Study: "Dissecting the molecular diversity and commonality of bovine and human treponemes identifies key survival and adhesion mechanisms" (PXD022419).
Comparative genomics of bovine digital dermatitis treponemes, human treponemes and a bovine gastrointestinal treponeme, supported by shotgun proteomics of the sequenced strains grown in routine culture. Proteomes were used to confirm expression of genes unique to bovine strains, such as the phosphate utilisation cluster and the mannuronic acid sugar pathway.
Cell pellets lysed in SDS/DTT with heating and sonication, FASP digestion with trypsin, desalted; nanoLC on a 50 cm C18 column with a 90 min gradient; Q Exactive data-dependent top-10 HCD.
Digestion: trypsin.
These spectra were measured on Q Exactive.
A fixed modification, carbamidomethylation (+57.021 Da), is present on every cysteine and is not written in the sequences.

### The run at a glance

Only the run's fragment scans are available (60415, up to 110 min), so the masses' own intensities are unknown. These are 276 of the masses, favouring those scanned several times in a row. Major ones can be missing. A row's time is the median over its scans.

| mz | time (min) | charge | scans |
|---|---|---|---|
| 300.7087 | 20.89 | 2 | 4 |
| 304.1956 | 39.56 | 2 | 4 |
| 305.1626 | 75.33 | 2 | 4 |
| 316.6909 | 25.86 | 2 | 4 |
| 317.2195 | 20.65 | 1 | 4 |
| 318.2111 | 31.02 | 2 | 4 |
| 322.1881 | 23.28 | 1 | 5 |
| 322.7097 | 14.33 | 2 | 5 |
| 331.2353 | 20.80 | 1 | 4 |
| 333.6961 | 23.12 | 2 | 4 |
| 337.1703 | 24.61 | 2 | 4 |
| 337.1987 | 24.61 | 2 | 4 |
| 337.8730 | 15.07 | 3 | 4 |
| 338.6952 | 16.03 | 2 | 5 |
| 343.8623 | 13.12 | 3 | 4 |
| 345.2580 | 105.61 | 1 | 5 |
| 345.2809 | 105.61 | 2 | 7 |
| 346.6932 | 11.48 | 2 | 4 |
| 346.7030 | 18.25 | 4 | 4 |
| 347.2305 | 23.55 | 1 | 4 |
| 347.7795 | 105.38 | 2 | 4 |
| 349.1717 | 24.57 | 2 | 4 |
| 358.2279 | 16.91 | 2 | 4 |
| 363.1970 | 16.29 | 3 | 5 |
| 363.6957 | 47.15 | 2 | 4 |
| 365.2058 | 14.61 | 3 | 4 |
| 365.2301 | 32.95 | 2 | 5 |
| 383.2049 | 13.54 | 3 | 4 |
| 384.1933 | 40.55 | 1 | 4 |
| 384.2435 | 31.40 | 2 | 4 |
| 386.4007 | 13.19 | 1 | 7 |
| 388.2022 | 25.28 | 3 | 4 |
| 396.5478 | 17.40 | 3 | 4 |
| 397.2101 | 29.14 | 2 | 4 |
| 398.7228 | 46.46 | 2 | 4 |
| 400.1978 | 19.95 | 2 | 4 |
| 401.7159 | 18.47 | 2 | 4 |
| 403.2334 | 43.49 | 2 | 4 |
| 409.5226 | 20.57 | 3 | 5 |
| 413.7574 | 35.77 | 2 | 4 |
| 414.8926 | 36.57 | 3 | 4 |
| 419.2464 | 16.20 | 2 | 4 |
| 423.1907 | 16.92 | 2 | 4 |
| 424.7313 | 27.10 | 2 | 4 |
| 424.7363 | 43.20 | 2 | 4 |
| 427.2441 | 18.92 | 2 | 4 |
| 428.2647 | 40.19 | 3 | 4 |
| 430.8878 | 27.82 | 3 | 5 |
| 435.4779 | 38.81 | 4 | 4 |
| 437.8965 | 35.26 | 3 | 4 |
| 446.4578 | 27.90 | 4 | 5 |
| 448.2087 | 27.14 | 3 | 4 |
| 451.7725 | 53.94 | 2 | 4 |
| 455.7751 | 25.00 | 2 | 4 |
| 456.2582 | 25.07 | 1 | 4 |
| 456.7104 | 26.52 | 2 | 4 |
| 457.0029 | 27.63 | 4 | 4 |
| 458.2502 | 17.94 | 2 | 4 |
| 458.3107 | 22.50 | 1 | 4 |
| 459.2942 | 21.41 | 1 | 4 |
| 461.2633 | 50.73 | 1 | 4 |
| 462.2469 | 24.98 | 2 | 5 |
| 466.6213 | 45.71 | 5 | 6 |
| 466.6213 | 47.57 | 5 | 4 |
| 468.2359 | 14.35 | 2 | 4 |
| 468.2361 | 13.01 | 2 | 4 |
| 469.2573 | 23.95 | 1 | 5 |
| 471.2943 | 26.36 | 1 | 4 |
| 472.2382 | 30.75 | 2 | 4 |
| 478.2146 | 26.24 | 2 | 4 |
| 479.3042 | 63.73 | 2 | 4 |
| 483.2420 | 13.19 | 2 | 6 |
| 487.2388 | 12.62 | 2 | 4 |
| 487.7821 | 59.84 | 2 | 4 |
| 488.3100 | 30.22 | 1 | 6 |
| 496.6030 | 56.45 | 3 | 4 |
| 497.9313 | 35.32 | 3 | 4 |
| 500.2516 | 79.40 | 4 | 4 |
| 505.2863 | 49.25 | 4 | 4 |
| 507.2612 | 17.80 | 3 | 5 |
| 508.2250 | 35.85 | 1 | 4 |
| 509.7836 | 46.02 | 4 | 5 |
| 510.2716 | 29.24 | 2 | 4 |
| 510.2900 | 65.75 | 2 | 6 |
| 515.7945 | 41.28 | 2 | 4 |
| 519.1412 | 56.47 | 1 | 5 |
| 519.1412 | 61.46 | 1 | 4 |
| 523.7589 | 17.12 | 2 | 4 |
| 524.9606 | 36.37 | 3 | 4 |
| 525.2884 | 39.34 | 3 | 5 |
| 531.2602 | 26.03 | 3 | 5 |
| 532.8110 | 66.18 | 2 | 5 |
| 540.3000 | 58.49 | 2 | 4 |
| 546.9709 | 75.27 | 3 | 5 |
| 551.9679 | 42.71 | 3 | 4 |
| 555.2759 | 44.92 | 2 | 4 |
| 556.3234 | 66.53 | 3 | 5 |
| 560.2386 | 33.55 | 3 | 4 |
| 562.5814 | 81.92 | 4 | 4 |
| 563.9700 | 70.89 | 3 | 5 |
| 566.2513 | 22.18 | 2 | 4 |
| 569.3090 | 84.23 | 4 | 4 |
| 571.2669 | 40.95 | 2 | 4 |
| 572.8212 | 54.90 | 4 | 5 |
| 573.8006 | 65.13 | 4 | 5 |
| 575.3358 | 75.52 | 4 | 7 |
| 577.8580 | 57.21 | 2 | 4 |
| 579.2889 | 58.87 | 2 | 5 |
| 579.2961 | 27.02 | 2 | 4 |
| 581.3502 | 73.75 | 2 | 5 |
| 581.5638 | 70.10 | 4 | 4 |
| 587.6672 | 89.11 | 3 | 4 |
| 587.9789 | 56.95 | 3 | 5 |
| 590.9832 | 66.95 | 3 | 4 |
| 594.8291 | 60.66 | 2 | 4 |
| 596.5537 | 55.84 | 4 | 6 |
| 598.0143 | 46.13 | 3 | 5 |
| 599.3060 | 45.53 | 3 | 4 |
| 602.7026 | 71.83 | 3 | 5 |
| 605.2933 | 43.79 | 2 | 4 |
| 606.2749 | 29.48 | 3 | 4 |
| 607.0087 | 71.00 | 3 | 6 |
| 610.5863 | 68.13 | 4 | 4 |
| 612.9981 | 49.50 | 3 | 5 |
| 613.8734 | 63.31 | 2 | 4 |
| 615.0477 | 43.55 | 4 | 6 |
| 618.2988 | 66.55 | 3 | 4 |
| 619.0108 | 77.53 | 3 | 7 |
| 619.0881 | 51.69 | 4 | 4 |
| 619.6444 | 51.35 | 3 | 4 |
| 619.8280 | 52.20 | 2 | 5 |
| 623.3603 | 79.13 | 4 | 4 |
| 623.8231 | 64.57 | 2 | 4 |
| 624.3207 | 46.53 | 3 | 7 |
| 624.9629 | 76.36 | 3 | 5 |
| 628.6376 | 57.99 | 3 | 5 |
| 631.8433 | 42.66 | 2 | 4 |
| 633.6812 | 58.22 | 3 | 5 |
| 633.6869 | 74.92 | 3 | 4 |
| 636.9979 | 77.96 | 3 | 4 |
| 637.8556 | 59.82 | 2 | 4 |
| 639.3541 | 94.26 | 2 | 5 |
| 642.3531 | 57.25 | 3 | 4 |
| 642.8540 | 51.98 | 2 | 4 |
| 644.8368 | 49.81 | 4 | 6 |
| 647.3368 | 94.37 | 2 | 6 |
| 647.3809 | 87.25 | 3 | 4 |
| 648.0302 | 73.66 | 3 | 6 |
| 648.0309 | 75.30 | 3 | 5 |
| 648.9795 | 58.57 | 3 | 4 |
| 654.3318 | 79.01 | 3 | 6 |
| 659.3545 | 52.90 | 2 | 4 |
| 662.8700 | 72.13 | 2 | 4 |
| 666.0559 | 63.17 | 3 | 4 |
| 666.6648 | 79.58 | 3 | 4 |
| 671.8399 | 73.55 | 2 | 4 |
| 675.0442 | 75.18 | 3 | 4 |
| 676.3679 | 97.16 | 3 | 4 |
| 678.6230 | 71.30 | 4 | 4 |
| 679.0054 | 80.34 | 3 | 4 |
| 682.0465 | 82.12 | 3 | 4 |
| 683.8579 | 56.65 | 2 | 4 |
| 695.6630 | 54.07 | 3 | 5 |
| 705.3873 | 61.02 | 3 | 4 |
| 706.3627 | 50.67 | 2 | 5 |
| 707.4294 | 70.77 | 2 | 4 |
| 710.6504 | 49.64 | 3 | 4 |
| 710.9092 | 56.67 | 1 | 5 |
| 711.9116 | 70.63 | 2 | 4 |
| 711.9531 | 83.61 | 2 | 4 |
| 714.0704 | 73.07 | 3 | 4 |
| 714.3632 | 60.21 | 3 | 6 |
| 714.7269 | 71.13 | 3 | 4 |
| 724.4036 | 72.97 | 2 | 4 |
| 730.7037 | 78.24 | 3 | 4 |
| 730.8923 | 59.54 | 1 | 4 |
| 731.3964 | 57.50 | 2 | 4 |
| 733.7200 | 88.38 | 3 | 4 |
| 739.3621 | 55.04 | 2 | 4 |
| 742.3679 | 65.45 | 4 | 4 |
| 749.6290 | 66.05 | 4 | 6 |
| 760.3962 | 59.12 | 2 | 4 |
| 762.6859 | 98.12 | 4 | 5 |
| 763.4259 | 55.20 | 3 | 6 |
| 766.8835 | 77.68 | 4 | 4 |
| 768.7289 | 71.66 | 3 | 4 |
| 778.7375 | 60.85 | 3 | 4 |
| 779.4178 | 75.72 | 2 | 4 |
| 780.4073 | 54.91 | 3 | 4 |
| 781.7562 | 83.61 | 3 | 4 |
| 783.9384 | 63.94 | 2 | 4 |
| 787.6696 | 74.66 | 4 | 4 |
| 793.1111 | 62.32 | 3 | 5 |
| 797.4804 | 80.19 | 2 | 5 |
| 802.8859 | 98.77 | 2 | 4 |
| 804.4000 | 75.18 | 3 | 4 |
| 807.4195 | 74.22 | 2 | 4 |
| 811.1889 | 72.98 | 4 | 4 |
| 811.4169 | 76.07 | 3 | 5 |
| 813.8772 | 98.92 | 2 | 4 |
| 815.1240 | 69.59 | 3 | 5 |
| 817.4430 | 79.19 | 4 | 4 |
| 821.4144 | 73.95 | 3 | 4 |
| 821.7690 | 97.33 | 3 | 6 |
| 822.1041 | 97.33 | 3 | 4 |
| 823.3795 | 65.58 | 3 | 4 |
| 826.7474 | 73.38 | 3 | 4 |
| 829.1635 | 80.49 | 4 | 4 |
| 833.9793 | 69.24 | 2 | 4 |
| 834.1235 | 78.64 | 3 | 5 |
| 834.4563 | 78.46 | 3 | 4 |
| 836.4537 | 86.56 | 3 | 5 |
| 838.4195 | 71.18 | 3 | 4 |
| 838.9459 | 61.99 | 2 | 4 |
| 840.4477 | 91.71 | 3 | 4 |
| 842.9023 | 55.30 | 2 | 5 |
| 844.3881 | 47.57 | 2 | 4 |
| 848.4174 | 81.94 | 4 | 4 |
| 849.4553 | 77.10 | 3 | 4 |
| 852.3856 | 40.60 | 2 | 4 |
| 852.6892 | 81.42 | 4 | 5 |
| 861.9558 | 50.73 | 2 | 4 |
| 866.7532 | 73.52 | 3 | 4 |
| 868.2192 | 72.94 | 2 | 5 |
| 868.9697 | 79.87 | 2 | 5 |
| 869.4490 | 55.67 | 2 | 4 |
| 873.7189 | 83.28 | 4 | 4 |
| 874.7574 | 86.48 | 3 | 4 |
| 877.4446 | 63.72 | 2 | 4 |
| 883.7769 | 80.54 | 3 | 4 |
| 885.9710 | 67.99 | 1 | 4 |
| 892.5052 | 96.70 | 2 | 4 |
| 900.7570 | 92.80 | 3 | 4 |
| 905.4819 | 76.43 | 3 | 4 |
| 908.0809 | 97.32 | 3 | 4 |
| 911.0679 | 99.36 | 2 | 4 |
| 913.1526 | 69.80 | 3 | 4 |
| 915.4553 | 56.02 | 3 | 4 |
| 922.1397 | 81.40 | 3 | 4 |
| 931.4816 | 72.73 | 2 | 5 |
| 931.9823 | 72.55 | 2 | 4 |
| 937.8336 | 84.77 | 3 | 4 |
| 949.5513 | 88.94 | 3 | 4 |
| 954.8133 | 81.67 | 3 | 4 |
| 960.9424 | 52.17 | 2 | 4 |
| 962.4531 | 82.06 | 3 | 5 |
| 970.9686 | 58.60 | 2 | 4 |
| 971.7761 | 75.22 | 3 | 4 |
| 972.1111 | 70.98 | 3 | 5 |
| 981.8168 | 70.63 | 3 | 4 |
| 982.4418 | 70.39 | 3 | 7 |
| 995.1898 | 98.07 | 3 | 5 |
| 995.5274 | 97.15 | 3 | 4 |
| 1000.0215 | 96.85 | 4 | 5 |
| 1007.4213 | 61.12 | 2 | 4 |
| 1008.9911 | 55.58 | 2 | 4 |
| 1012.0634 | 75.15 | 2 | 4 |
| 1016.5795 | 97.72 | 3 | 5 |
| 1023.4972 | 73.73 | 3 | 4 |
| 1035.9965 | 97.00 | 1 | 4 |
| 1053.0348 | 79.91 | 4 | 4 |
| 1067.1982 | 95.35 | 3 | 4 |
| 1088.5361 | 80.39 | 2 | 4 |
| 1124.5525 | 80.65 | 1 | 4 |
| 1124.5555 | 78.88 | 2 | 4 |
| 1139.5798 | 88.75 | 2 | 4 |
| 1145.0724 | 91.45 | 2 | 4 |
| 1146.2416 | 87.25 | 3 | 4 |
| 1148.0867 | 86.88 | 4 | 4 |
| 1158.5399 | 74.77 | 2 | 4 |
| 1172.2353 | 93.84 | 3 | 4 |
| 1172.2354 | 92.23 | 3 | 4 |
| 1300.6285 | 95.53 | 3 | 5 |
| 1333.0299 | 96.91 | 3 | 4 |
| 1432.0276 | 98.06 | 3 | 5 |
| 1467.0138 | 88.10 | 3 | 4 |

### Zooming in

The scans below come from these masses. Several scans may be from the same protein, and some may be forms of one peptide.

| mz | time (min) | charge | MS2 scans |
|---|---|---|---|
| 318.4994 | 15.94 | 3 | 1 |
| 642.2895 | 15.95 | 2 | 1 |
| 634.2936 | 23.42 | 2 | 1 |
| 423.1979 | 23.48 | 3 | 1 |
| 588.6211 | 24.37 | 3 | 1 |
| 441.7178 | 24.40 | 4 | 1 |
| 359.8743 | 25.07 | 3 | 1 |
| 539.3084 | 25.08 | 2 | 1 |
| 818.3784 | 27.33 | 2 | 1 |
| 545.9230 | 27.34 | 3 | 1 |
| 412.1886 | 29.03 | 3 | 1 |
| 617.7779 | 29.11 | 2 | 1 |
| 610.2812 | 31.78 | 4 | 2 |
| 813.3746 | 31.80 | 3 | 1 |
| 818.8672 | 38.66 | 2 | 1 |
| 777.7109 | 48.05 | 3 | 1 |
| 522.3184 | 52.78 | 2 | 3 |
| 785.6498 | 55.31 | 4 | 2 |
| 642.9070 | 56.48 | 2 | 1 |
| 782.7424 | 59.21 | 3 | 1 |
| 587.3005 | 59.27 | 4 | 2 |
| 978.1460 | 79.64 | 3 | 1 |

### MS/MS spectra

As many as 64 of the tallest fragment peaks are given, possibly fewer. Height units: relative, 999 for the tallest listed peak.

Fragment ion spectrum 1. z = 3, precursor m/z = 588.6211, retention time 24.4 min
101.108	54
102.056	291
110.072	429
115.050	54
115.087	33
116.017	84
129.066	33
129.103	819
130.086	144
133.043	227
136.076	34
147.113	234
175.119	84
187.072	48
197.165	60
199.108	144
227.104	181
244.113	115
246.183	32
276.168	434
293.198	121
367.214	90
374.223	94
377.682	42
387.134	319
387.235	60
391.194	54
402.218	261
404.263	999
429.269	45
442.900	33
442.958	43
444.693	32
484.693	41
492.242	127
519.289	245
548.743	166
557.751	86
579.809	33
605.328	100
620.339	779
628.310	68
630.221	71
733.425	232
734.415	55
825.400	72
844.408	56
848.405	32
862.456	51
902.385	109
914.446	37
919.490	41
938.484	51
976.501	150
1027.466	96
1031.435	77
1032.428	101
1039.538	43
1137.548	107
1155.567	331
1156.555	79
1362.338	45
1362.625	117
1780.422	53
What it could be: {"KICPECGGELTDTRK": 0.99}
From: Glycine--tRNA ligase (glyQS, A0A0B7GZ58, Treponema phagedenis)
Peak annotations:
* 404.263 = y3
* 129.103 = y1-H2O
* 620.339 = y5
* 387.134 = internal-CPE
* 102.056 = immonium E
* 402.218 = b3
* 519.289 = y4
* 147.113 = y1
* 733.425 = y6
* 133.043 = immonium C(cam)
* 227.104 = internal-PE
* 976.501 = y9
* 199.108 = internal-PE-CO
* 130.086 = y1-NH3
* 1362.625 = y12
* 902.385 = b8
* 374.223 = a3
* 367.214 = y6^2+
* 1031.435 = b9
* 630.221 = internal-PECGGE
* 628.310 = b5
* 387.235 = y3-NH3
* 101.108 = a1
* 115.050 = internal-GG
* 862.456 = y7
* 187.072 = internal-GE
* 919.490 = y8

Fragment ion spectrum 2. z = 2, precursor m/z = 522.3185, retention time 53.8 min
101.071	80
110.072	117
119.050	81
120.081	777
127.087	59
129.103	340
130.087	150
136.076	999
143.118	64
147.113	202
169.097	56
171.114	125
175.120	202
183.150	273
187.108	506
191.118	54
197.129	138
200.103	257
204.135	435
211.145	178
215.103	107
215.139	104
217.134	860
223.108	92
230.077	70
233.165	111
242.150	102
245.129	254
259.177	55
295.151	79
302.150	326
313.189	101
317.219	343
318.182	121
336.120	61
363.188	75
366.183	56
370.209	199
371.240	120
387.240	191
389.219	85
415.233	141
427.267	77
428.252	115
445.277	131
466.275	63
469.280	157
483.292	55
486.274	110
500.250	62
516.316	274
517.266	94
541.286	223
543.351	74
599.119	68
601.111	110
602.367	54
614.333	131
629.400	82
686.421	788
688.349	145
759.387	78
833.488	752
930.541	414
What it could be: {"IPFGIAQIGK": 0.99}
From: Glycine--tRNA ligase (glyQS, A0A0B7GZ58, Treponema phagedenis)
Peak annotations:
* 217.134 = internal-PF-CO
* 686.421 = y7
* 120.081 = immonium F
* 833.488 = y8
* 187.108 = y2-NH3
* 204.135 = y2
* 930.541 = y9
* 317.219 = y3
* 129.103 = y1-H2O
* 302.150 = internal-PFG
* 516.316 = y5
* 183.150 = a2
* 200.103 = internal-AQ
* 245.129 = internal-PF
* 147.113 = y1
* 370.209 = internal-GIAQ
* 387.240 = a4
* 211.145 = b2
* 130.087 = y1-NH3
* 415.233 = b4
* 614.333 = internal-PFGIAQ
* 445.277 = y4
* 171.114 = internal-GI
* 318.182 = internal-FGI
* 428.252 = y4-NH3
* 486.274 = internal-PFGIA
* 242.150 = internal-QI
* 313.189 = internal-IAQ
* 389.219 = internal-FGIA
* 629.400 = y6
* 101.071 = immonium Q
* 427.267 = y4-H2O
* 143.118 = internal-GI-CO

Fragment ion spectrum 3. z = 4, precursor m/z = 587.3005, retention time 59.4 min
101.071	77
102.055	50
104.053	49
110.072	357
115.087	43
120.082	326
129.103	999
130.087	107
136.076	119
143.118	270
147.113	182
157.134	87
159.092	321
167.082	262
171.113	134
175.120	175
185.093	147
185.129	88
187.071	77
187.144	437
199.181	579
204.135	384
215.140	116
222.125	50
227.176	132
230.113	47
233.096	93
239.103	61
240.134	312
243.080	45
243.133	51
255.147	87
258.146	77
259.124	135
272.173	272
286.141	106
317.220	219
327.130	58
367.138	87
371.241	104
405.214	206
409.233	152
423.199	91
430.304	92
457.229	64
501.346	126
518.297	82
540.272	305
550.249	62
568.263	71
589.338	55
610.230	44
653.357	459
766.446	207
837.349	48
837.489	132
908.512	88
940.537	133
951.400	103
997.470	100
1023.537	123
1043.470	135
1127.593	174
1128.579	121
What it could be: {"EMTQLHDNIAGLDAAILMHPR": 0.90}
From: Glycine--tRNA ligase (glyQS, A0A0B7GZ58, Treponema phagedenis)
Peak annotations:
* 653.357 = y5
* 110.072 = immonium H
* 540.272 = y4
* 272.173 = y2
* 766.446 = y6
* 175.120 = y1
* 409.233 = y3
* 837.489 = y7
* 1023.537 = y9
* 286.141 = internal-GLD
* 951.400 = b8-H2O
* 233.096 = a2
* 908.512 = y8
* 255.147 = y2-NH3
* 367.138 = internal-HDN
* 101.071 = immonium Q
* 568.263 = b10-H2O^2+
* 102.055 = a1
* 104.053 = immonium M
* 837.349 = b7-H2O
* 243.080 = b2-H2O

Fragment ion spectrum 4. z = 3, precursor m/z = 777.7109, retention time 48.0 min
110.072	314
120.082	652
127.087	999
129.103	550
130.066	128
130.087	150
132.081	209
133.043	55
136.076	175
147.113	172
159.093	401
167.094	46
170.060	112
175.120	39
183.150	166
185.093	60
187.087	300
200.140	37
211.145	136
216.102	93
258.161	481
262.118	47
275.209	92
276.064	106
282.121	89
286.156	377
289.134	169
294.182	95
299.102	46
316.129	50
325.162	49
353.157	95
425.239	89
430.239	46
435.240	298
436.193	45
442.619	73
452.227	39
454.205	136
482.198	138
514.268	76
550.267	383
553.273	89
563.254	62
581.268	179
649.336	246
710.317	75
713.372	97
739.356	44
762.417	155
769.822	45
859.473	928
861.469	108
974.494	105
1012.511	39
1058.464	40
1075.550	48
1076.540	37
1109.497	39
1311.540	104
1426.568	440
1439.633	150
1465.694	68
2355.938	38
What it could be: {"VWEASGHVENFTDPLVDCKK": 0.95}
From: Glycine--tRNA ligase (glyQS, A0A0B7GZ58, Treponema phagedenis)
Peak annotations:
* 859.473 = y7
* 120.082 = immonium F
* 129.103 = y1-H2O
* 258.161 = a2
* 159.093 = immonium W
* 550.267 = y4
* 286.156 = b2
* 110.072 = immonium H
* 435.240 = y3
* 649.336 = y5
* 147.113 = y1
* 289.134 = internal-CK
* 183.150 = internal-PL-CO
* 762.417 = y6
* 130.087 = y1-NH3
* 211.145 = internal-PL
* 276.064 = internal-DC
* 974.494 = y8
* 353.157 = internal-ASGH
* 275.209 = y2
* 282.121 = internal-SGH
* 425.239 = internal-DPLV
* 1465.694 = y12
* 133.043 = immonium C(cam)
* 316.129 = internal-WE
* 1075.550 = y9
* 262.118 = internal-NF
* 430.239 = y7^2+
* 1109.497 = b10

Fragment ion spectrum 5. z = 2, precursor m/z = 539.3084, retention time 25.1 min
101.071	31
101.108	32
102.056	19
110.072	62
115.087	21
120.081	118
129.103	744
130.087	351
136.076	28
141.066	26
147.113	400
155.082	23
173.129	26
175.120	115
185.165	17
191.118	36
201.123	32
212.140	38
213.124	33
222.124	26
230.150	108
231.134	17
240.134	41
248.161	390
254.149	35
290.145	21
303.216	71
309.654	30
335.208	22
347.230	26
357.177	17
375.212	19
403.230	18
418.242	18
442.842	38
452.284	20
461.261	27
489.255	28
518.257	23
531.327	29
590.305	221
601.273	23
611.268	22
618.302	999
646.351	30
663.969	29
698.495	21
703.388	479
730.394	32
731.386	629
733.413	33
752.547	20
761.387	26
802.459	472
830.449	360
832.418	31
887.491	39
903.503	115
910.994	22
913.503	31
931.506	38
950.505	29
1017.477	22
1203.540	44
What it could be: {"AFRNEIVTK": 0.99}
From: Glycine--tRNA ligase (glyQS, A0A0B7GZ58, Treponema phagedenis)
Peak annotations:
* 618.302 = b5
* 129.103 = y1-H2O
* 731.386 = b6
* 703.388 = y6
* 802.459 = a7
* 147.113 = y1
* 248.161 = y2
* 830.449 = b7
* 130.087 = y1-NH3
* 590.305 = a5
* 120.081 = immonium F
* 903.503 = a8
* 230.150 = y2-H2O
* 931.506 = b8
* 191.118 = a2
* 101.108 = immonium K
* 201.123 = internal-VT
* 913.503 = b8-H2O
* 309.654 = b5^2+
* 489.255 = b4
* 461.261 = a4
* 173.129 = internal-VT-CO
* 347.230 = y3
* 601.273 = b5-NH3
* 102.056 = immonium E
* 375.212 = b3
* 357.177 = internal-NEI
* 231.134 = y2-NH3

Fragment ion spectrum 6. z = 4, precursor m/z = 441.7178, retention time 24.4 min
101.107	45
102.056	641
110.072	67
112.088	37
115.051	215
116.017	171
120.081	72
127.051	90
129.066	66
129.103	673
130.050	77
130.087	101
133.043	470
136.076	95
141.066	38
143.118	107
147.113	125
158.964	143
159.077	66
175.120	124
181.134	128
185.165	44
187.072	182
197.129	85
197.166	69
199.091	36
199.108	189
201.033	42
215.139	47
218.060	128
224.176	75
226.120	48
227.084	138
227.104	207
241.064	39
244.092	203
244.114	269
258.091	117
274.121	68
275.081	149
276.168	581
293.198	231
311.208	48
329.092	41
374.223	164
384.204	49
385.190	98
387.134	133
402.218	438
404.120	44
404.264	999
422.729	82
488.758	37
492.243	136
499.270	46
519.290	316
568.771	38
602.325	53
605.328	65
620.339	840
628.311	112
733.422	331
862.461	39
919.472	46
Same neutral mass as scan 1, at another charge and at about the same time. Recurring here: scan 1's b5, y1, y3, y4, y5, y6, y7 and y8.
What it could be: {"KICPECGGELTDTRK": 0.99}
From: Glycine--tRNA ligase (glyQS, A0A0B7GZ58, Treponema phagedenis)
Peak annotations:
* 404.264 = y3
* 620.339 = y5
* 129.103 = y1-H2O
* 102.056 = immonium E
* 133.043 = immonium C(cam)
* 402.218 = b3
* 733.422 = y6
* 519.290 = y4
* 244.092 = internal-GGE
* 374.223 = a3
* 275.081 = internal-CGG
* 387.134 = internal-CPE
* 147.113 = y1
* 628.311 = b5
* 130.087 = y1-NH3
* 385.190 = b3-NH3
* 422.729 = y7-H2O^2+
* 224.176 = b2-H2O
* 602.325 = y5-H2O
* 384.204 = b3-H2O
* 919.472 = y8
* 499.270 = b4
* 101.107 = a1
* 862.461 = y7
* 568.771 = y10^2+
* 488.758 = y9^2+
* 112.088 = immonium R-NH3

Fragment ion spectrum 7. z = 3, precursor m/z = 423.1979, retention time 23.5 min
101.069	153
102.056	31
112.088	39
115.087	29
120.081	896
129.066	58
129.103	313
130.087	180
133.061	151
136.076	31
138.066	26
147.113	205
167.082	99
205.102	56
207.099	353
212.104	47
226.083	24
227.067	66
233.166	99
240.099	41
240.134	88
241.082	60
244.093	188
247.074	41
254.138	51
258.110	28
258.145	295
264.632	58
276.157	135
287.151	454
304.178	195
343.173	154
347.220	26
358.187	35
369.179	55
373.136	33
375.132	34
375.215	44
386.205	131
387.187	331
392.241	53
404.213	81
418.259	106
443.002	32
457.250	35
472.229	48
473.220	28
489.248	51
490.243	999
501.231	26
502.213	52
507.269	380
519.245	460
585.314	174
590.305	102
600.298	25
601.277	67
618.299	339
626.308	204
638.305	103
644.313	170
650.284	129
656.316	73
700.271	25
What it could be: {"FRADQMDQEK": 0.99}
From: Glycine--tRNA ligase (glyQS, A0A0B7GZ58, Treponema phagedenis)
Peak annotations:
* 490.243 = b4
* 120.081 = immonium F
* 519.245 = y4
* 287.151 = b2-NH3
* 618.299 = b5
* 387.187 = y3-NH3
* 129.103 = y1-H2O
* 258.145 = y2-H2O
* 147.113 = y1
* 304.178 = b2
* 244.093 = internal-DQ
* 130.087 = y1-NH3
* 343.173 = internal-RAD
* 276.157 = y2
* 386.205 = y3-H2O
* 650.284 = y5
* 590.305 = a5
* 404.213 = y3
* 601.277 = b5-NH3
* 502.213 = y4-NH3
* 472.229 = b4-H2O
* 375.215 = b3
* 247.074 = internal-MD
* 240.099 = internal-QE-H2O
* 112.088 = immonium R-NH3
* 358.187 = b3-NH3
* 375.132 = internal-DQM
* 373.136 = internal-DQE
* 102.056 = immonium E
* 258.110 = internal-QE
* 473.220 = b4-NH3
* 347.220 = a3
* 501.231 = y4-H2O

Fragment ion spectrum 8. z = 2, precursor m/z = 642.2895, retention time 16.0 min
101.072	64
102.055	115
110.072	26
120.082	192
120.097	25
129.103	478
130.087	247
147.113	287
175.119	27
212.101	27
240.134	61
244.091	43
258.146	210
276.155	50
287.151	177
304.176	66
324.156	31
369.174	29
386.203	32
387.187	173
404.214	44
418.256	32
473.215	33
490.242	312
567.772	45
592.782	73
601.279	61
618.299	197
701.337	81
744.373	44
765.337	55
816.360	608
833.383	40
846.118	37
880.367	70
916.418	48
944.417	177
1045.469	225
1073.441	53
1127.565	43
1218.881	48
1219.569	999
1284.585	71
Compared with scan 7, this peptide measures about 15.99 Da heavier. The peaks in common include scan 7's b2, b4, b5, y1, y2 and y3.
What it could be: {"FRADQM(+15.99)DQEK": 0.99}
From: Glycine--tRNA ligase (glyQS, A0A0B7GZ58, Treponema phagedenis)
Peak annotations:
* 816.360 = b7-CH4SO
* 129.103 = y1-H2O
* 490.242 = b4
* 147.113 = y1
* 130.087 = y1-NH3
* 258.146 = y2-H2O
* 618.299 = b5
* 120.082 = immonium F
* 944.417 = b8-CH4SO
* 287.151 = b2-NH3
* 387.187 = y3-NH3
* 102.055 = immonium E
* 701.337 = b6-CH4SO
* 880.367 = b7
* 304.176 = b2
* 101.072 = immonium Q
* 601.279 = b5-NH3
* 765.337 = b6
* 276.155 = y2
* 404.214 = y3
* 473.215 = b4-NH3
* 386.203 = y3-H2O

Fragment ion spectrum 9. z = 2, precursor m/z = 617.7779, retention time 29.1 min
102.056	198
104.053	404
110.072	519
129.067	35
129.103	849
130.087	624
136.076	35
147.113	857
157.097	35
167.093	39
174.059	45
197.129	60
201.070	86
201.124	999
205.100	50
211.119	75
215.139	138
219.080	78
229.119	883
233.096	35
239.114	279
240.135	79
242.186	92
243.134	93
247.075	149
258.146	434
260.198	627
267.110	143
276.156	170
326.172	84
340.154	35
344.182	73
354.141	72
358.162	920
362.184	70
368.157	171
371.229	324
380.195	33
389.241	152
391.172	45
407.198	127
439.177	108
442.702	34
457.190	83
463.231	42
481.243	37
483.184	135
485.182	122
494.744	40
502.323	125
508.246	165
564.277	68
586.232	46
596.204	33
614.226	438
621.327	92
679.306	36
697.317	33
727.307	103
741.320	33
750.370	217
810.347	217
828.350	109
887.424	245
What it could be: {"MDTHEITMEK": 0.99}
From: Glycine--tRNA ligase (glyQS, A0A0B7GZ58, Treponema phagedenis)
Peak annotations:
* 147.113 = y1
* 129.103 = y1-H2O
* 130.087 = y1-NH3
* 110.072 = immonium H
* 614.226 = b5
* 258.146 = y2-H2O
* 104.053 = immonium M
* 239.114 = internal-TH
* 887.424 = y7
* 750.370 = y6
* 810.347 = b7-H2O
* 102.056 = immonium E
* 368.157 = internal-THE
* 276.156 = y2
* 508.246 = y4
* 247.075 = b2
* 267.110 = internal-HE
* 215.139 = internal-IT
* 483.184 = internal-DTHE
* 407.198 = y3
* 485.182 = b4
* 828.350 = b7
* 727.307 = b6
* 243.134 = internal-EI
* 621.327 = y5
* 326.172 = internal-EIT-H2O
* 457.190 = a4
* 219.080 = a2
* 211.119 = internal-TH-CO
* 344.182 = internal-EIT
* 354.141 = internal-DTH
* 362.184 = internal-HEI-H2O
* 197.129 = internal-IT-H2O
* 205.100 = internal-TM-CO
* 586.232 = a5
* 494.744 = y8^2+
* 481.243 = internal-THEI
* 233.096 = internal-TM
* 380.195 = internal-HEI

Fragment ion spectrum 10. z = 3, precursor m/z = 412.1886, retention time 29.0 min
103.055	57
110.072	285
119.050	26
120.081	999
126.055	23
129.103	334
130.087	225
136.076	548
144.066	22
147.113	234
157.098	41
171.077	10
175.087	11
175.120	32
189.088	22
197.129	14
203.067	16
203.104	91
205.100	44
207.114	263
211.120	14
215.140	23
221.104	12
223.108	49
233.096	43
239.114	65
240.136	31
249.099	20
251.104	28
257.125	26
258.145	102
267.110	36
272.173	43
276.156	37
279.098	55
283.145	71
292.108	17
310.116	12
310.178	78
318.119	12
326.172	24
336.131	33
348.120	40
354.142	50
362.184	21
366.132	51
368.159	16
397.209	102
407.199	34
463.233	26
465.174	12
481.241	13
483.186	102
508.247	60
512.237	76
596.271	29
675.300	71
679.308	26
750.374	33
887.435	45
The same neutral mass as scan 9, in a different charge state and at about the same time. Recurring here: that scan's y1, y2, y3, y4, y6 and y7.
What it could be: {"MDTHEITMEK": 0.99}
From: Glycine--tRNA ligase (glyQS, A0A0B7GZ58, Treponema phagedenis)
Peak annotations:
* 129.103 = y1-H2O
* 110.072 = immonium H
* 147.113 = y1
* 130.087 = y1-NH3
* 483.186 = internal-DTHE
* 258.145 = y2-H2O
* 508.247 = y4
* 354.142 = internal-DTH
* 887.435 = y7
* 348.120 = b3
* 276.156 = y2
* 407.199 = y3
* 336.131 = internal-DTH-H2O
* 750.374 = y6
* 368.159 = internal-THE
* 481.241 = internal-THEI

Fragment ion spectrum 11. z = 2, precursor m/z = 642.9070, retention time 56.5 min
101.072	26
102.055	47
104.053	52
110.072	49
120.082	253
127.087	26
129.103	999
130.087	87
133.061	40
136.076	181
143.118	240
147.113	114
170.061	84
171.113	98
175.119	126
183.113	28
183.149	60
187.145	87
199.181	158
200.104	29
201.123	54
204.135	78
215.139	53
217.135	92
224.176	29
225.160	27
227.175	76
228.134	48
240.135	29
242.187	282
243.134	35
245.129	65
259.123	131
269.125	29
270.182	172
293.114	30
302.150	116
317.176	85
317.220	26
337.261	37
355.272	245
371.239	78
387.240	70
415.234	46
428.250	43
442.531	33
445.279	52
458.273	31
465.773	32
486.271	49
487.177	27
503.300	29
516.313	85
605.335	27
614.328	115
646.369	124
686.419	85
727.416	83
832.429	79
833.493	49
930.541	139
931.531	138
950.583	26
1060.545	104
Against scan 2, the neutral mass is about 241.18 Da heavier. Shared peaks include scan 2's y1, y2, y3, y4, y5, y7, y8 and y9.
What it could be: {"LKIPFGIAQIGK": 0.99}
From: Glycine--tRNA ligase (glyQS, A0A0B7GZ58, Treponema phagedenis)
Peak annotations:
* 129.103 = y1-H2O
* 242.187 = b2
* 120.082 = immonium F
* 355.272 = b3
* 930.541 = y9
* 302.150 = internal-PFG
* 614.328 = internal-PFGIAQ
* 147.113 = y1
* 130.087 = y1-NH3
* 686.419 = y7
* 516.313 = y5
* 204.135 = y2
* 445.279 = y4
* 486.271 = internal-PFGIA
* 833.493 = y8
* 415.234 = internal-IPFG
* 428.250 = y4-NH3
* 337.261 = b3-H2O
* 465.773 = y9^2+
* 224.176 = b2-H2O
* 225.160 = b2-NH3
* 317.220 = y3
* 950.583 = b9-H2O
* 101.072 = immonium Q

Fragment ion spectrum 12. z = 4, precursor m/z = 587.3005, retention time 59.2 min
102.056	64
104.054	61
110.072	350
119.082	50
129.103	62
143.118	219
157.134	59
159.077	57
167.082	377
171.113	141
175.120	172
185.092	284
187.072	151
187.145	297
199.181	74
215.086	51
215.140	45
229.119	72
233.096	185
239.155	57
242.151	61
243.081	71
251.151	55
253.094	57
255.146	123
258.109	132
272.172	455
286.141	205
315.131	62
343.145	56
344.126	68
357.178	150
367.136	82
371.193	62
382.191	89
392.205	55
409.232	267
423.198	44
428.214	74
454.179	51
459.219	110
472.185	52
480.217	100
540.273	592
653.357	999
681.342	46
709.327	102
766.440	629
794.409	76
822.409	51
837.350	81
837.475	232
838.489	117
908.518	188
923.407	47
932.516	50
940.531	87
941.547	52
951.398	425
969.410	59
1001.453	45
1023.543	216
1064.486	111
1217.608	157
Same precursor as scan 3 and at about the same time. Recurring here: scan 3's y2, y3, y4, y5, y6, y7, y8 and y9.
What it could be: {"EMTQLHDNIAGLDAAILMHPR": 0.99}
From: Glycine--tRNA ligase (glyQS, A0A0B7GZ58, Treponema phagedenis)
Peak annotations:
* 653.357 = y5
* 766.440 = y6
* 540.273 = y4
* 272.172 = y2
* 951.398 = b8-H2O
* 110.072 = immonium H
* 409.232 = y3
* 837.475 = y7
* 143.118 = internal-GL-CO
* 1023.543 = y9
* 286.141 = internal-GLD
* 908.518 = y8
* 233.096 = a2
* 175.120 = y1
* 187.072 = internal-DA
* 357.178 = internal-AGLD
* 171.113 = internal-GL
* 258.109 = internal-DAA
* 255.146 = y2-NH3
* 1064.486 = b9-H2O
* 382.191 = internal-LMH
* 367.136 = internal-HDN
* 837.350 = b7-H2O
* 229.119 = internal-LD
* 243.081 = b2-H2O
* 344.126 = b3-H2O
* 102.056 = a1
* 371.193 = internal-LDAA
* 242.151 = internal-QL
* 104.054 = immonium M
* 969.410 = b8
* 159.077 = internal-DA-CO
* 253.094 = internal-HD
* 251.151 = internal-LH
* 392.205 = y3-NH3
* 472.185 = b4-H2O

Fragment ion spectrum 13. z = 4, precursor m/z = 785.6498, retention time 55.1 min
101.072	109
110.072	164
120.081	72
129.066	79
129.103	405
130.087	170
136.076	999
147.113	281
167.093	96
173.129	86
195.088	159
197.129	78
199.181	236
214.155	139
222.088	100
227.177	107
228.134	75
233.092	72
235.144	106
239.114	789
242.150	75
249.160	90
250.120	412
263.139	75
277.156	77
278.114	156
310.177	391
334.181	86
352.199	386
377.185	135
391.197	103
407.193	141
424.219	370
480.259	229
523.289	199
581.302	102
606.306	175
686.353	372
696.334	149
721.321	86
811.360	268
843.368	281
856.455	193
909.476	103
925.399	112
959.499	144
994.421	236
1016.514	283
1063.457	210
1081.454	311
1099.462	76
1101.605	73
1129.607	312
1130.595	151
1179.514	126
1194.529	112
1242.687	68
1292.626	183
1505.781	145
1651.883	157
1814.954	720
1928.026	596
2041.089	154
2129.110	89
What it could be: {"THIGATDDNSSLIYLRPETAQGIYVNYK": 0.99}
From: Glycine--tRNA ligase (glyQS, A0A0B7GZ58, Treponema phagedenis)
Peak annotations:
* 136.076 = immonium Y
* 239.114 = b2
* 1814.954 = y15
* 1928.026 = y16
* 250.120 = internal-NY-CO
* 129.103 = y1-H2O
* 310.177 = y2
* 352.199 = b3
* 686.353 = y5
* 424.219 = y3
* 1081.454 = b11-H2O
* 147.113 = y1
* 811.360 = b8
* 199.181 = internal-LI-CO
* 994.421 = b10-H2O
* 480.259 = b5
* 523.289 = y4
* 856.455 = y7
* 130.087 = y1-NH3
* 110.072 = immonium H
* 1651.883 = y14
* 278.114 = internal-NY
* 696.334 = b7
* 407.193 = y3-NH3
* 377.185 = internal-YVN
* 1194.529 = b12-H2O
* 925.399 = b9
* 101.072 = immonium Q
* 227.177 = internal-LI
* 235.144 = internal-YV-CO
* 581.302 = b6
* 249.160 = internal-IY-CO
* 129.066 = internal-GA
* 277.156 = internal-IY
* 1099.462 = b11
* 242.150 = internal-IGA
* 263.139 = internal-YV

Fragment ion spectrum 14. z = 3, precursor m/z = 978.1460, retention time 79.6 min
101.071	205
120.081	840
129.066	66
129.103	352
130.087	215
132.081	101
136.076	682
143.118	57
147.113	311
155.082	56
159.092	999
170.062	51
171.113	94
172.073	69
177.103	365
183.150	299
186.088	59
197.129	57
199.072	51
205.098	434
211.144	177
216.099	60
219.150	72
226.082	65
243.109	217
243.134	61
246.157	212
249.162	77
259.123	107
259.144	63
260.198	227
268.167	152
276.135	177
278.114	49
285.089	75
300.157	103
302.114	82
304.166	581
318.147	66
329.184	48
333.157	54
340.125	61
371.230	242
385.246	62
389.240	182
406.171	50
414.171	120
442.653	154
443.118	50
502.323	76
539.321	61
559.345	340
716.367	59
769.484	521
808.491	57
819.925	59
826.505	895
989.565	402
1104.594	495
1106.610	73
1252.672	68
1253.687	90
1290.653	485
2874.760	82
What it could be: {"GFVFQSSEIYGGQNGAWDYGPLGIELK": 0.90}
From: Glycine--tRNA ligase (glyQS, A0A0B7GZ58, Treponema phagedenis)
Peak annotations:
* 159.092 = immonium W
* 826.505 = y8
* 120.081 = immonium F
* 136.076 = immonium Y
* 304.166 = b3
* 769.484 = y7
* 1104.594 = y10
* 205.098 = b2
* 989.565 = y9
* 177.103 = a2
* 129.103 = y1-H2O
* 559.345 = y5
* 147.113 = y1
* 183.150 = internal-PL-CO
* 371.230 = y3-H2O
* 260.198 = y2
* 243.109 = internal-QN
* 130.087 = y1-NH3
* 101.071 = immonium Q
* 389.240 = y3
* 211.144 = internal-PL
* 276.135 = internal-FQ
* 268.167 = internal-GPL
* 300.157 = internal-GIE
* 171.113 = internal-LG
* 302.114 = internal-WD
* 502.323 = y4
* 172.073 = internal-NG
* 318.147 = internal-YGP
* 129.066 = internal-GA
* 385.246 = y7^2+
* 243.134 = internal-EI
* 216.099 = internal-QS
* 186.088 = internal-GQ
* 808.491 = y8-H2O
* 143.118 = internal-LG-CO
* 155.082 = internal-GP
* 406.171 = internal-YGGQ
* 278.114 = internal-YGG

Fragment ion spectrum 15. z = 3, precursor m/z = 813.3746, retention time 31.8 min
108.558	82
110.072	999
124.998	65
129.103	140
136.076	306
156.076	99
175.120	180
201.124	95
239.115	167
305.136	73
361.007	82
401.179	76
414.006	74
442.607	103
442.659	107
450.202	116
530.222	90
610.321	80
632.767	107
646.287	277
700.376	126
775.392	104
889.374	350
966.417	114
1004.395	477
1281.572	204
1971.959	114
What it could be: {"HTQYSGKDLQYIDQDNNNER": 0.90}
From: Glycine--tRNA ligase (glyQS, A0A0B7GZ58, Treponema phagedenis)
Peak annotations:
* 110.072 = immonium H
* 1004.395 = y8
* 889.374 = y7
* 136.076 = immonium Y
* 646.287 = y5
* 175.120 = y1
* 239.115 = b2
* 450.202 = b8-H2O^2+
* 401.179 = y3-NH3

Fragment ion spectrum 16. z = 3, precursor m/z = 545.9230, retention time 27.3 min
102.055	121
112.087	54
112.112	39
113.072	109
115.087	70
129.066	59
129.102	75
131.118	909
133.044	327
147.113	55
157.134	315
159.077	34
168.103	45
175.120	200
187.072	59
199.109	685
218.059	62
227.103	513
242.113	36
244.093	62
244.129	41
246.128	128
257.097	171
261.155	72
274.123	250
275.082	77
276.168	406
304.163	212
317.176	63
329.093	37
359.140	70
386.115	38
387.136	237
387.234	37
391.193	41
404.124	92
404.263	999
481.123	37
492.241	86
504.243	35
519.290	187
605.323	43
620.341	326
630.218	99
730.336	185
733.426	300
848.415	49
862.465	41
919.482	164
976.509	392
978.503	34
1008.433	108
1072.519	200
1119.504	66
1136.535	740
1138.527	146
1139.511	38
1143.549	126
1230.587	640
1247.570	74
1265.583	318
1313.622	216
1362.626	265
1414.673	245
Compared with scan 1, this peptide measures about 128.09 Da lighter. The peaks in common include scan 1's y3, y4, y5, y6, y7, y8, y9 and y12. Moved by the same mass: that scan's b3 to 274.123 (b2 here).
What it could be: {"ICPECGGELTDTRK": 0.99}
From: Glycine--tRNA ligase (glyQS, A0A0B7GZ58, Treponema phagedenis)
Peak annotations:
* 404.263 = y3
* 1136.535 = y10
* 976.509 = y9
* 133.044 = immonium C(cam)
* 620.341 = y5
* 1265.583 = y11
* 733.426 = y6
* 1362.626 = y12
* 274.123 = b2
* 387.136 = internal-CPE
* 519.290 = y4
* 919.482 = y8
* 246.128 = a2
* 102.055 = immonium E
* 630.218 = internal-PECGGE
* 404.124 = internal-ECGG
* 275.082 = internal-CGG
* 129.102 = y1-H2O
* 1247.570 = y11-H2O
* 1119.504 = y10-NH3
* 244.093 = internal-GGE
* 147.113 = y1
* 112.087 = immonium R-NH3
* 862.465 = y7
* 387.234 = y3-NH3

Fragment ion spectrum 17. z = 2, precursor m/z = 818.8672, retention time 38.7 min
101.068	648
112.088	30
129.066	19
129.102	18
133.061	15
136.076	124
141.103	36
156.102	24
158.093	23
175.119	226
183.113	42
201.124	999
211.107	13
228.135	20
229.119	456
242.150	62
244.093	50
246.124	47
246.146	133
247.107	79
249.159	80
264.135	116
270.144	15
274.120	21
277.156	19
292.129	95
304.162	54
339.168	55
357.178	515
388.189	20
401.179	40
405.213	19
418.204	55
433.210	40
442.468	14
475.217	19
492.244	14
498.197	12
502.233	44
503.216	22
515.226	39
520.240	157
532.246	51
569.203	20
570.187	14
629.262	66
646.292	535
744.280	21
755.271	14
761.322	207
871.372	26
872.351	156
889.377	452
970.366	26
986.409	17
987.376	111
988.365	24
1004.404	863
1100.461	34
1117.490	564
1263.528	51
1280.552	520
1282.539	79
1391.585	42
Compared with scan 15, this peptide measures about 801.38 Da lighter. Shared peaks include that scan's y1, y5, y7 and y8.
What it could be: {"DLQYIDQDNNNER": 0.99}
From: Glycine--tRNA ligase (glyQS, A0A0B7GZ58, Treponema phagedenis)
Peak annotations:
* 201.124 = a2
* 1004.404 = y8
* 1117.490 = y9
* 646.292 = y5
* 1280.552 = y10
* 357.178 = b3
* 229.119 = b2
* 889.377 = y7
* 175.119 = y1
* 761.322 = y6
* 520.240 = b4
* 872.351 = y7-NH3
* 136.076 = immonium Y
* 264.135 = internal-QY-CO
* 987.376 = y8-NH3
* 292.129 = internal-QY
* 249.159 = internal-YI-CO
* 629.262 = y5-NH3
* 242.150 = internal-LQ
* 418.204 = y3
* 339.168 = b3-H2O
* 304.162 = y2
* 1263.528 = y10-NH3
* 532.246 = y4
* 244.093 = internal-DQ
* 502.233 = b4-H2O
* 1391.585 = y11-NH3
* 401.179 = y3-NH3
* 515.226 = y4-NH3
* 1100.461 = y9-NH3
* 112.088 = immonium R-NH3
* 871.372 = y7-H2O
* 158.093 = y1-NH3
* 503.216 = b4-NH3
* 277.156 = internal-YI
* 405.213 = internal-LQY
* 492.244 = a4
* 211.107 = b2-H2O

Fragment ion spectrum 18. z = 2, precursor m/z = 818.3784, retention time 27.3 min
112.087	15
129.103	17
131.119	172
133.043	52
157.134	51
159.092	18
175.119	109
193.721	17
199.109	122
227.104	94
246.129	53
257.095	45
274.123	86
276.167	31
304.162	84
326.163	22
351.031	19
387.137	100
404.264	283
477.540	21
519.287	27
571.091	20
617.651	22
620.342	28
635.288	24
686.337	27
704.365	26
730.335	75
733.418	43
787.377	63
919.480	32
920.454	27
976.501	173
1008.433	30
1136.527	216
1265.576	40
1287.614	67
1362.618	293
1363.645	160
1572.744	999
Same neutral mass as scan 16, in a different charge state and at about the same time. The peaks in common include scan 16's y4, y5, y6, y8, y9, y10, y11 and y12.
What it could be: {"ICPECGGELTDTRK": 0.99}
From: Glycine--tRNA ligase (glyQS, A0A0B7GZ58, Treponema phagedenis)
Peak annotations:
* 1362.618 = y12
* 404.264 = y3
* 1136.527 = y10
* 976.501 = y9
* 274.123 = b2
* 246.129 = a2
* 133.043 = immonium C(cam)
* 733.418 = y6
* 1265.576 = y11
* 919.480 = y8
* 620.342 = y5
* 519.287 = y4
* 129.103 = y1-H2O
* 112.087 = immonium R-NH3

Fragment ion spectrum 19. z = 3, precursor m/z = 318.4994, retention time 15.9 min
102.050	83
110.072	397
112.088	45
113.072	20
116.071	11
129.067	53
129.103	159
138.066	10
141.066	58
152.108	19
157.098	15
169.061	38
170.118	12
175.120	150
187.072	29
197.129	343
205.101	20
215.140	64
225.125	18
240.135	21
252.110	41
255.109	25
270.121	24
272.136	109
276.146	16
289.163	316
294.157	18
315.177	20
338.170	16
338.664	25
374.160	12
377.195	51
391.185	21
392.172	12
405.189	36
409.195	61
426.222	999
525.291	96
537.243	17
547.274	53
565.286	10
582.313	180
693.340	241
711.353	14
What it could be: {"ELEGVHNR": 0.99}
From: Glycine--tRNA ligase (glyQS, A0A0B7GZ58, Treponema phagedenis)
Peak annotations:
* 426.222 = y3
* 110.072 = immonium H
* 289.163 = y2
* 693.340 = y6-H2O
* 582.313 = y5
* 129.103 = internal-GV-CO
* 175.120 = y1
* 272.136 = y2-NH3
* 525.291 = y4
* 215.140 = a2
* 409.195 = y3-NH3
* 112.088 = immonium R-NH3
* 252.110 = internal-HN
* 169.061 = internal-EG-H2O
* 187.072 = internal-EG
* 205.101 = y3-NH3^2+
* 225.125 = b2-H2O
* 294.157 = internal-GVH
* 157.098 = internal-GV
* 711.353 = y6
* 565.286 = y5-NH3

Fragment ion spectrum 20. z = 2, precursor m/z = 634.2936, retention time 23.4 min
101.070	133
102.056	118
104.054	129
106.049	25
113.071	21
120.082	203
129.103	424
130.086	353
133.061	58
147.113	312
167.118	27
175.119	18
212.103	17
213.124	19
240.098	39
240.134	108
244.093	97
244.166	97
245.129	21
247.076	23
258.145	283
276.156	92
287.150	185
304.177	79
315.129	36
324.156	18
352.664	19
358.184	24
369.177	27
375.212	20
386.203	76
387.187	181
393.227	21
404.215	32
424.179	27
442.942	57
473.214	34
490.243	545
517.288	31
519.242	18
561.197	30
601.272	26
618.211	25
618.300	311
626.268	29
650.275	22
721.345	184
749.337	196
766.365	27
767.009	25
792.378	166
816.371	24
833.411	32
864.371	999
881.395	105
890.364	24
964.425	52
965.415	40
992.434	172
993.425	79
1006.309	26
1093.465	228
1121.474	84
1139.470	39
Same neutral mass as scan 7, in a different charge state and at about the same time. The peaks in common include scan 7's b3, b4, b5, y1, y2, y3, y4 and y5.
What it could be: {"FRADQMDQEK": 0.99}
From: Glycine--tRNA ligase (glyQS, A0A0B7GZ58, Treponema phagedenis)
Peak annotations:
* 864.371 = b7
* 490.243 = b4
* 129.103 = y1-H2O
* 130.086 = y1-NH3
* 147.113 = y1
* 618.300 = b5
* 258.145 = y2-H2O
* 120.082 = immonium F
* 749.337 = b6
* 287.150 = b2-NH3
* 721.345 = a6
* 387.187 = y3-NH3
* 992.434 = b8
* 101.070 = immonium Q
* 104.054 = immonium M
* 102.056 = immonium E
* 244.093 = internal-DQ
* 276.156 = y2
* 1121.474 = b9
* 304.177 = b2
* 386.203 = y3-H2O
* 315.129 = internal-ADQ
* 473.214 = b4-NH3
* 404.215 = y3
* 424.179 = b7-NH3^2+
* 601.272 = b5-NH3
* 358.184 = b3-NH3
* 247.076 = internal-MD
* 650.275 = y5
* 375.212 = b3
* 519.242 = y4

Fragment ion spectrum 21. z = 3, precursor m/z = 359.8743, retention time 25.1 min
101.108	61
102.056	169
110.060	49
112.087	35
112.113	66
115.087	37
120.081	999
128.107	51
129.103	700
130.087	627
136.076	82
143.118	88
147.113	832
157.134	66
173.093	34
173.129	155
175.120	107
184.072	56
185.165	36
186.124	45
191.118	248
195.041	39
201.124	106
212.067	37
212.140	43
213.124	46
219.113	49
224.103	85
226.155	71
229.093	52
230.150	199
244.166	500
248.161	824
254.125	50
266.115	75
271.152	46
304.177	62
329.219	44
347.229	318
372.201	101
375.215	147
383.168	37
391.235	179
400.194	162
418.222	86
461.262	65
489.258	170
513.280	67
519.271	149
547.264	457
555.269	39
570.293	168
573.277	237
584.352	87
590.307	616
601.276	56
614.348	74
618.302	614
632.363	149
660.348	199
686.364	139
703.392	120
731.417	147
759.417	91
Same neutral mass as scan 5, in a different charge state and at about the same time. Recurring here: that scan's b3, b4, b5, y1, y2 and y3.
What it could be: {"AFRNEIVTK": 0.99}
From: Glycine--tRNA ligase (glyQS, A0A0B7GZ58, Treponema phagedenis)
Peak annotations:
* 120.081 = immonium F
* 147.113 = y1
* 248.161 = y2
* 129.103 = y1-H2O
* 130.087 = y1-NH3
* 590.307 = a5
* 618.302 = b5
* 547.264 = internal-FRNE
* 347.229 = y3
* 191.118 = a2
* 230.150 = y2-H2O
* 489.258 = b4
* 102.056 = immonium E
* 400.194 = internal-RNE
* 173.129 = internal-VT-CO
* 375.215 = b3
* 201.124 = internal-VT
* 418.222 = internal-FRN
* 513.280 = internal-RNEI
* 461.262 = a4
* 304.177 = internal-FR
* 101.108 = immonium K
* 601.276 = b5-NH3
* 219.113 = b2
* 271.152 = internal-RN
* 329.219 = y3-H2O
* 112.087 = immonium R-NH3

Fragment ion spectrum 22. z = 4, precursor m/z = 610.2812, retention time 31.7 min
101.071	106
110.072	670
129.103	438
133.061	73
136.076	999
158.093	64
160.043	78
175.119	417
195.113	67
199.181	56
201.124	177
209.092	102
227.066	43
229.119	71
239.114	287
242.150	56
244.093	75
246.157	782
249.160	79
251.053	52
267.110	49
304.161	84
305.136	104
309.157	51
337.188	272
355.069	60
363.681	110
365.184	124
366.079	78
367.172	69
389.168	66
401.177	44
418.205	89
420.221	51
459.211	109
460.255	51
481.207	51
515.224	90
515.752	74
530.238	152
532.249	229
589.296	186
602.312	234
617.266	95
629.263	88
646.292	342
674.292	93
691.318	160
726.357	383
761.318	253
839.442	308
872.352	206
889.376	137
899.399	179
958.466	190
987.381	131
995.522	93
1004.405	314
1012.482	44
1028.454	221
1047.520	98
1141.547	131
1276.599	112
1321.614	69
Same neutral mass as scan 15, in a different charge state and at about the same time. Recurring here: scan 15's b2, y1, y5, y7 and y8.
What it could be: {"HTQYSGKDLQYIDQDNNNER": 0.99}
From: Glycine--tRNA ligase (glyQS, A0A0B7GZ58, Treponema phagedenis)
Peak annotations:
* 136.076 = immonium Y
* 110.072 = immonium H
* 175.119 = y1
* 646.292 = y5
* 1004.405 = y8
* 239.114 = b2
* 761.318 = y6
* 532.249 = y4
* 872.352 = y7-NH3
* 899.399 = b8-H2O
* 201.124 = internal-DL-CO
* 691.318 = y17^3+
* 530.238 = b4
* 889.376 = y7
* 987.381 = y8-NH3
* 459.211 = b8^2+
* 101.071 = immonium Q
* 617.266 = b5
* 674.292 = b6
* 515.224 = y4-NH3
* 418.205 = y3
* 629.263 = y5-NH3
* 304.161 = y2
* 244.093 = internal-DQ
* 515.752 = b9^2+
* 229.119 = internal-DL
* 367.172 = b3
* 1321.614 = b11
* 158.093 = y1-NH3
* 242.150 = internal-LQ
* 1012.482 = b9-H2O
* 401.177 = y3-NH3

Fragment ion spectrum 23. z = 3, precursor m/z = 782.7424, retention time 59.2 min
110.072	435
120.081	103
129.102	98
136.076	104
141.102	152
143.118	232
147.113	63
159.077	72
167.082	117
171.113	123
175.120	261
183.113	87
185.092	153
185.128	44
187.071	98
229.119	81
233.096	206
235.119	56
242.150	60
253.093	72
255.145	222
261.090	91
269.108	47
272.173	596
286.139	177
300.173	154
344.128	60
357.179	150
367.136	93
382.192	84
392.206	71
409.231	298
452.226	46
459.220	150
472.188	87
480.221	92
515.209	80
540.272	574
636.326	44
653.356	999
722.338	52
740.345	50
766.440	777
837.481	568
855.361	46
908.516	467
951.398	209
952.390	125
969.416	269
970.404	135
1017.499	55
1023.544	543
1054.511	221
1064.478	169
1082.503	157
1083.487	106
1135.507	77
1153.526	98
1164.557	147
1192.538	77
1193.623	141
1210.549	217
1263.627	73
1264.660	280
What it could be: {"EMTQLHNSIVGIDAAILMHPR": 0.99}
From: a variant or close relative of Glycine--tRNA ligase (glyQS, A0A0B7GZ58, Treponema phagedenis)
Peak annotations:
* 653.356 = y5
* 766.440 = y6
* 272.173 = y2
* 540.272 = y4
* 837.481 = y7
* 1023.544 = y9
* 908.516 = y8
* 110.072 = immonium H
* 409.231 = y3
* 175.120 = y1
* 143.118 = internal-GI-CO
* 255.145 = y2-NH3
* 1054.511 = b9
* 233.096 = a2
* 286.139 = internal-GID
* 357.179 = internal-GIDA
* 171.113 = internal-GI
* 187.071 = internal-DA
* 261.090 = b2
* 472.188 = b4-H2O
* 382.192 = internal-LMH
* 229.119 = internal-ID
* 159.077 = internal-DA-CO
* 392.206 = y3-NH3
* 242.150 = internal-QL
* 344.128 = b3-H2O
* 235.119 = internal-HP
* 722.338 = b6-H2O
* 740.345 = b6
* 269.108 = internal-MH
* 452.226 = internal-LHNS
* 185.128 = internal-AI
* 636.326 = y5-NH3

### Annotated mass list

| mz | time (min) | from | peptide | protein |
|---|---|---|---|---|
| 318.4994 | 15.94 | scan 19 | ELEGVHNR | glyQS |
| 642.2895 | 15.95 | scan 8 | FRADQM(+15.99)DQEK | glyQS |
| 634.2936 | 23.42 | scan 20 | FRADQMDQEK | glyQS |
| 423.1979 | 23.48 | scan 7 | FRADQMDQEK | glyQS |
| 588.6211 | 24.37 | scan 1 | KICPECGGELTDTRK | glyQS |
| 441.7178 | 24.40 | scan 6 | KICPECGGELTDTRK | glyQS |
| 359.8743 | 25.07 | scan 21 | AFRNEIVTK | glyQS |
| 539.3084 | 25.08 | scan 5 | AFRNEIVTK | glyQS |
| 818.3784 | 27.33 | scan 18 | ICPECGGELTDTRK | glyQS |
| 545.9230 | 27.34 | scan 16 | ICPECGGELTDTRK | glyQS |
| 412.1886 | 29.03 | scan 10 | MDTHEITMEK | glyQS |
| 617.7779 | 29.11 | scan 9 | MDTHEITMEK | glyQS |
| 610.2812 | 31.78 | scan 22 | HTQYSGKDLQYIDQDNNNER | glyQS |
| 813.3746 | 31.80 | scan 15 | HTQYSGKDLQYIDQDNNNER | glyQS |
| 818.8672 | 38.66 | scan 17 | DLQYIDQDNNNER | glyQS |
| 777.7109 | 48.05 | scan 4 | VWEASGHVENFTDPLVDCKK | glyQS |
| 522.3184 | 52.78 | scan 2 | IPFGIAQIGK | glyQS |
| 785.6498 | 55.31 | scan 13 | THIGATDDNSSLIYLRPETAQGIYVNYK | glyQS |
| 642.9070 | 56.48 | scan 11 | LKIPFGIAQIGK | glyQS |
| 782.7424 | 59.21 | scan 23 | EMTQLHNSIVGIDAAILMHPR | a variant or close relative of glyQS |
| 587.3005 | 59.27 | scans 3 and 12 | EMTQLHDNIAGLDAAILMHPR | glyQS |
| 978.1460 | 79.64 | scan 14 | GFVFQSSEIYGGQNGAWDYGPLGIELK | glyQS |

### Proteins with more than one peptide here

- Scans 1, 2, 3, 4, 5, 6, 7, 8, 9, 10, 11, 12, 13, 14, 15, 16, 17, 18, 19, 20, 21, 22 and 23: 15 peptides of Glycine--tRNA ligase (glyQS, A0A0B7GZ58, Treponema phagedenis) or of its close relatives.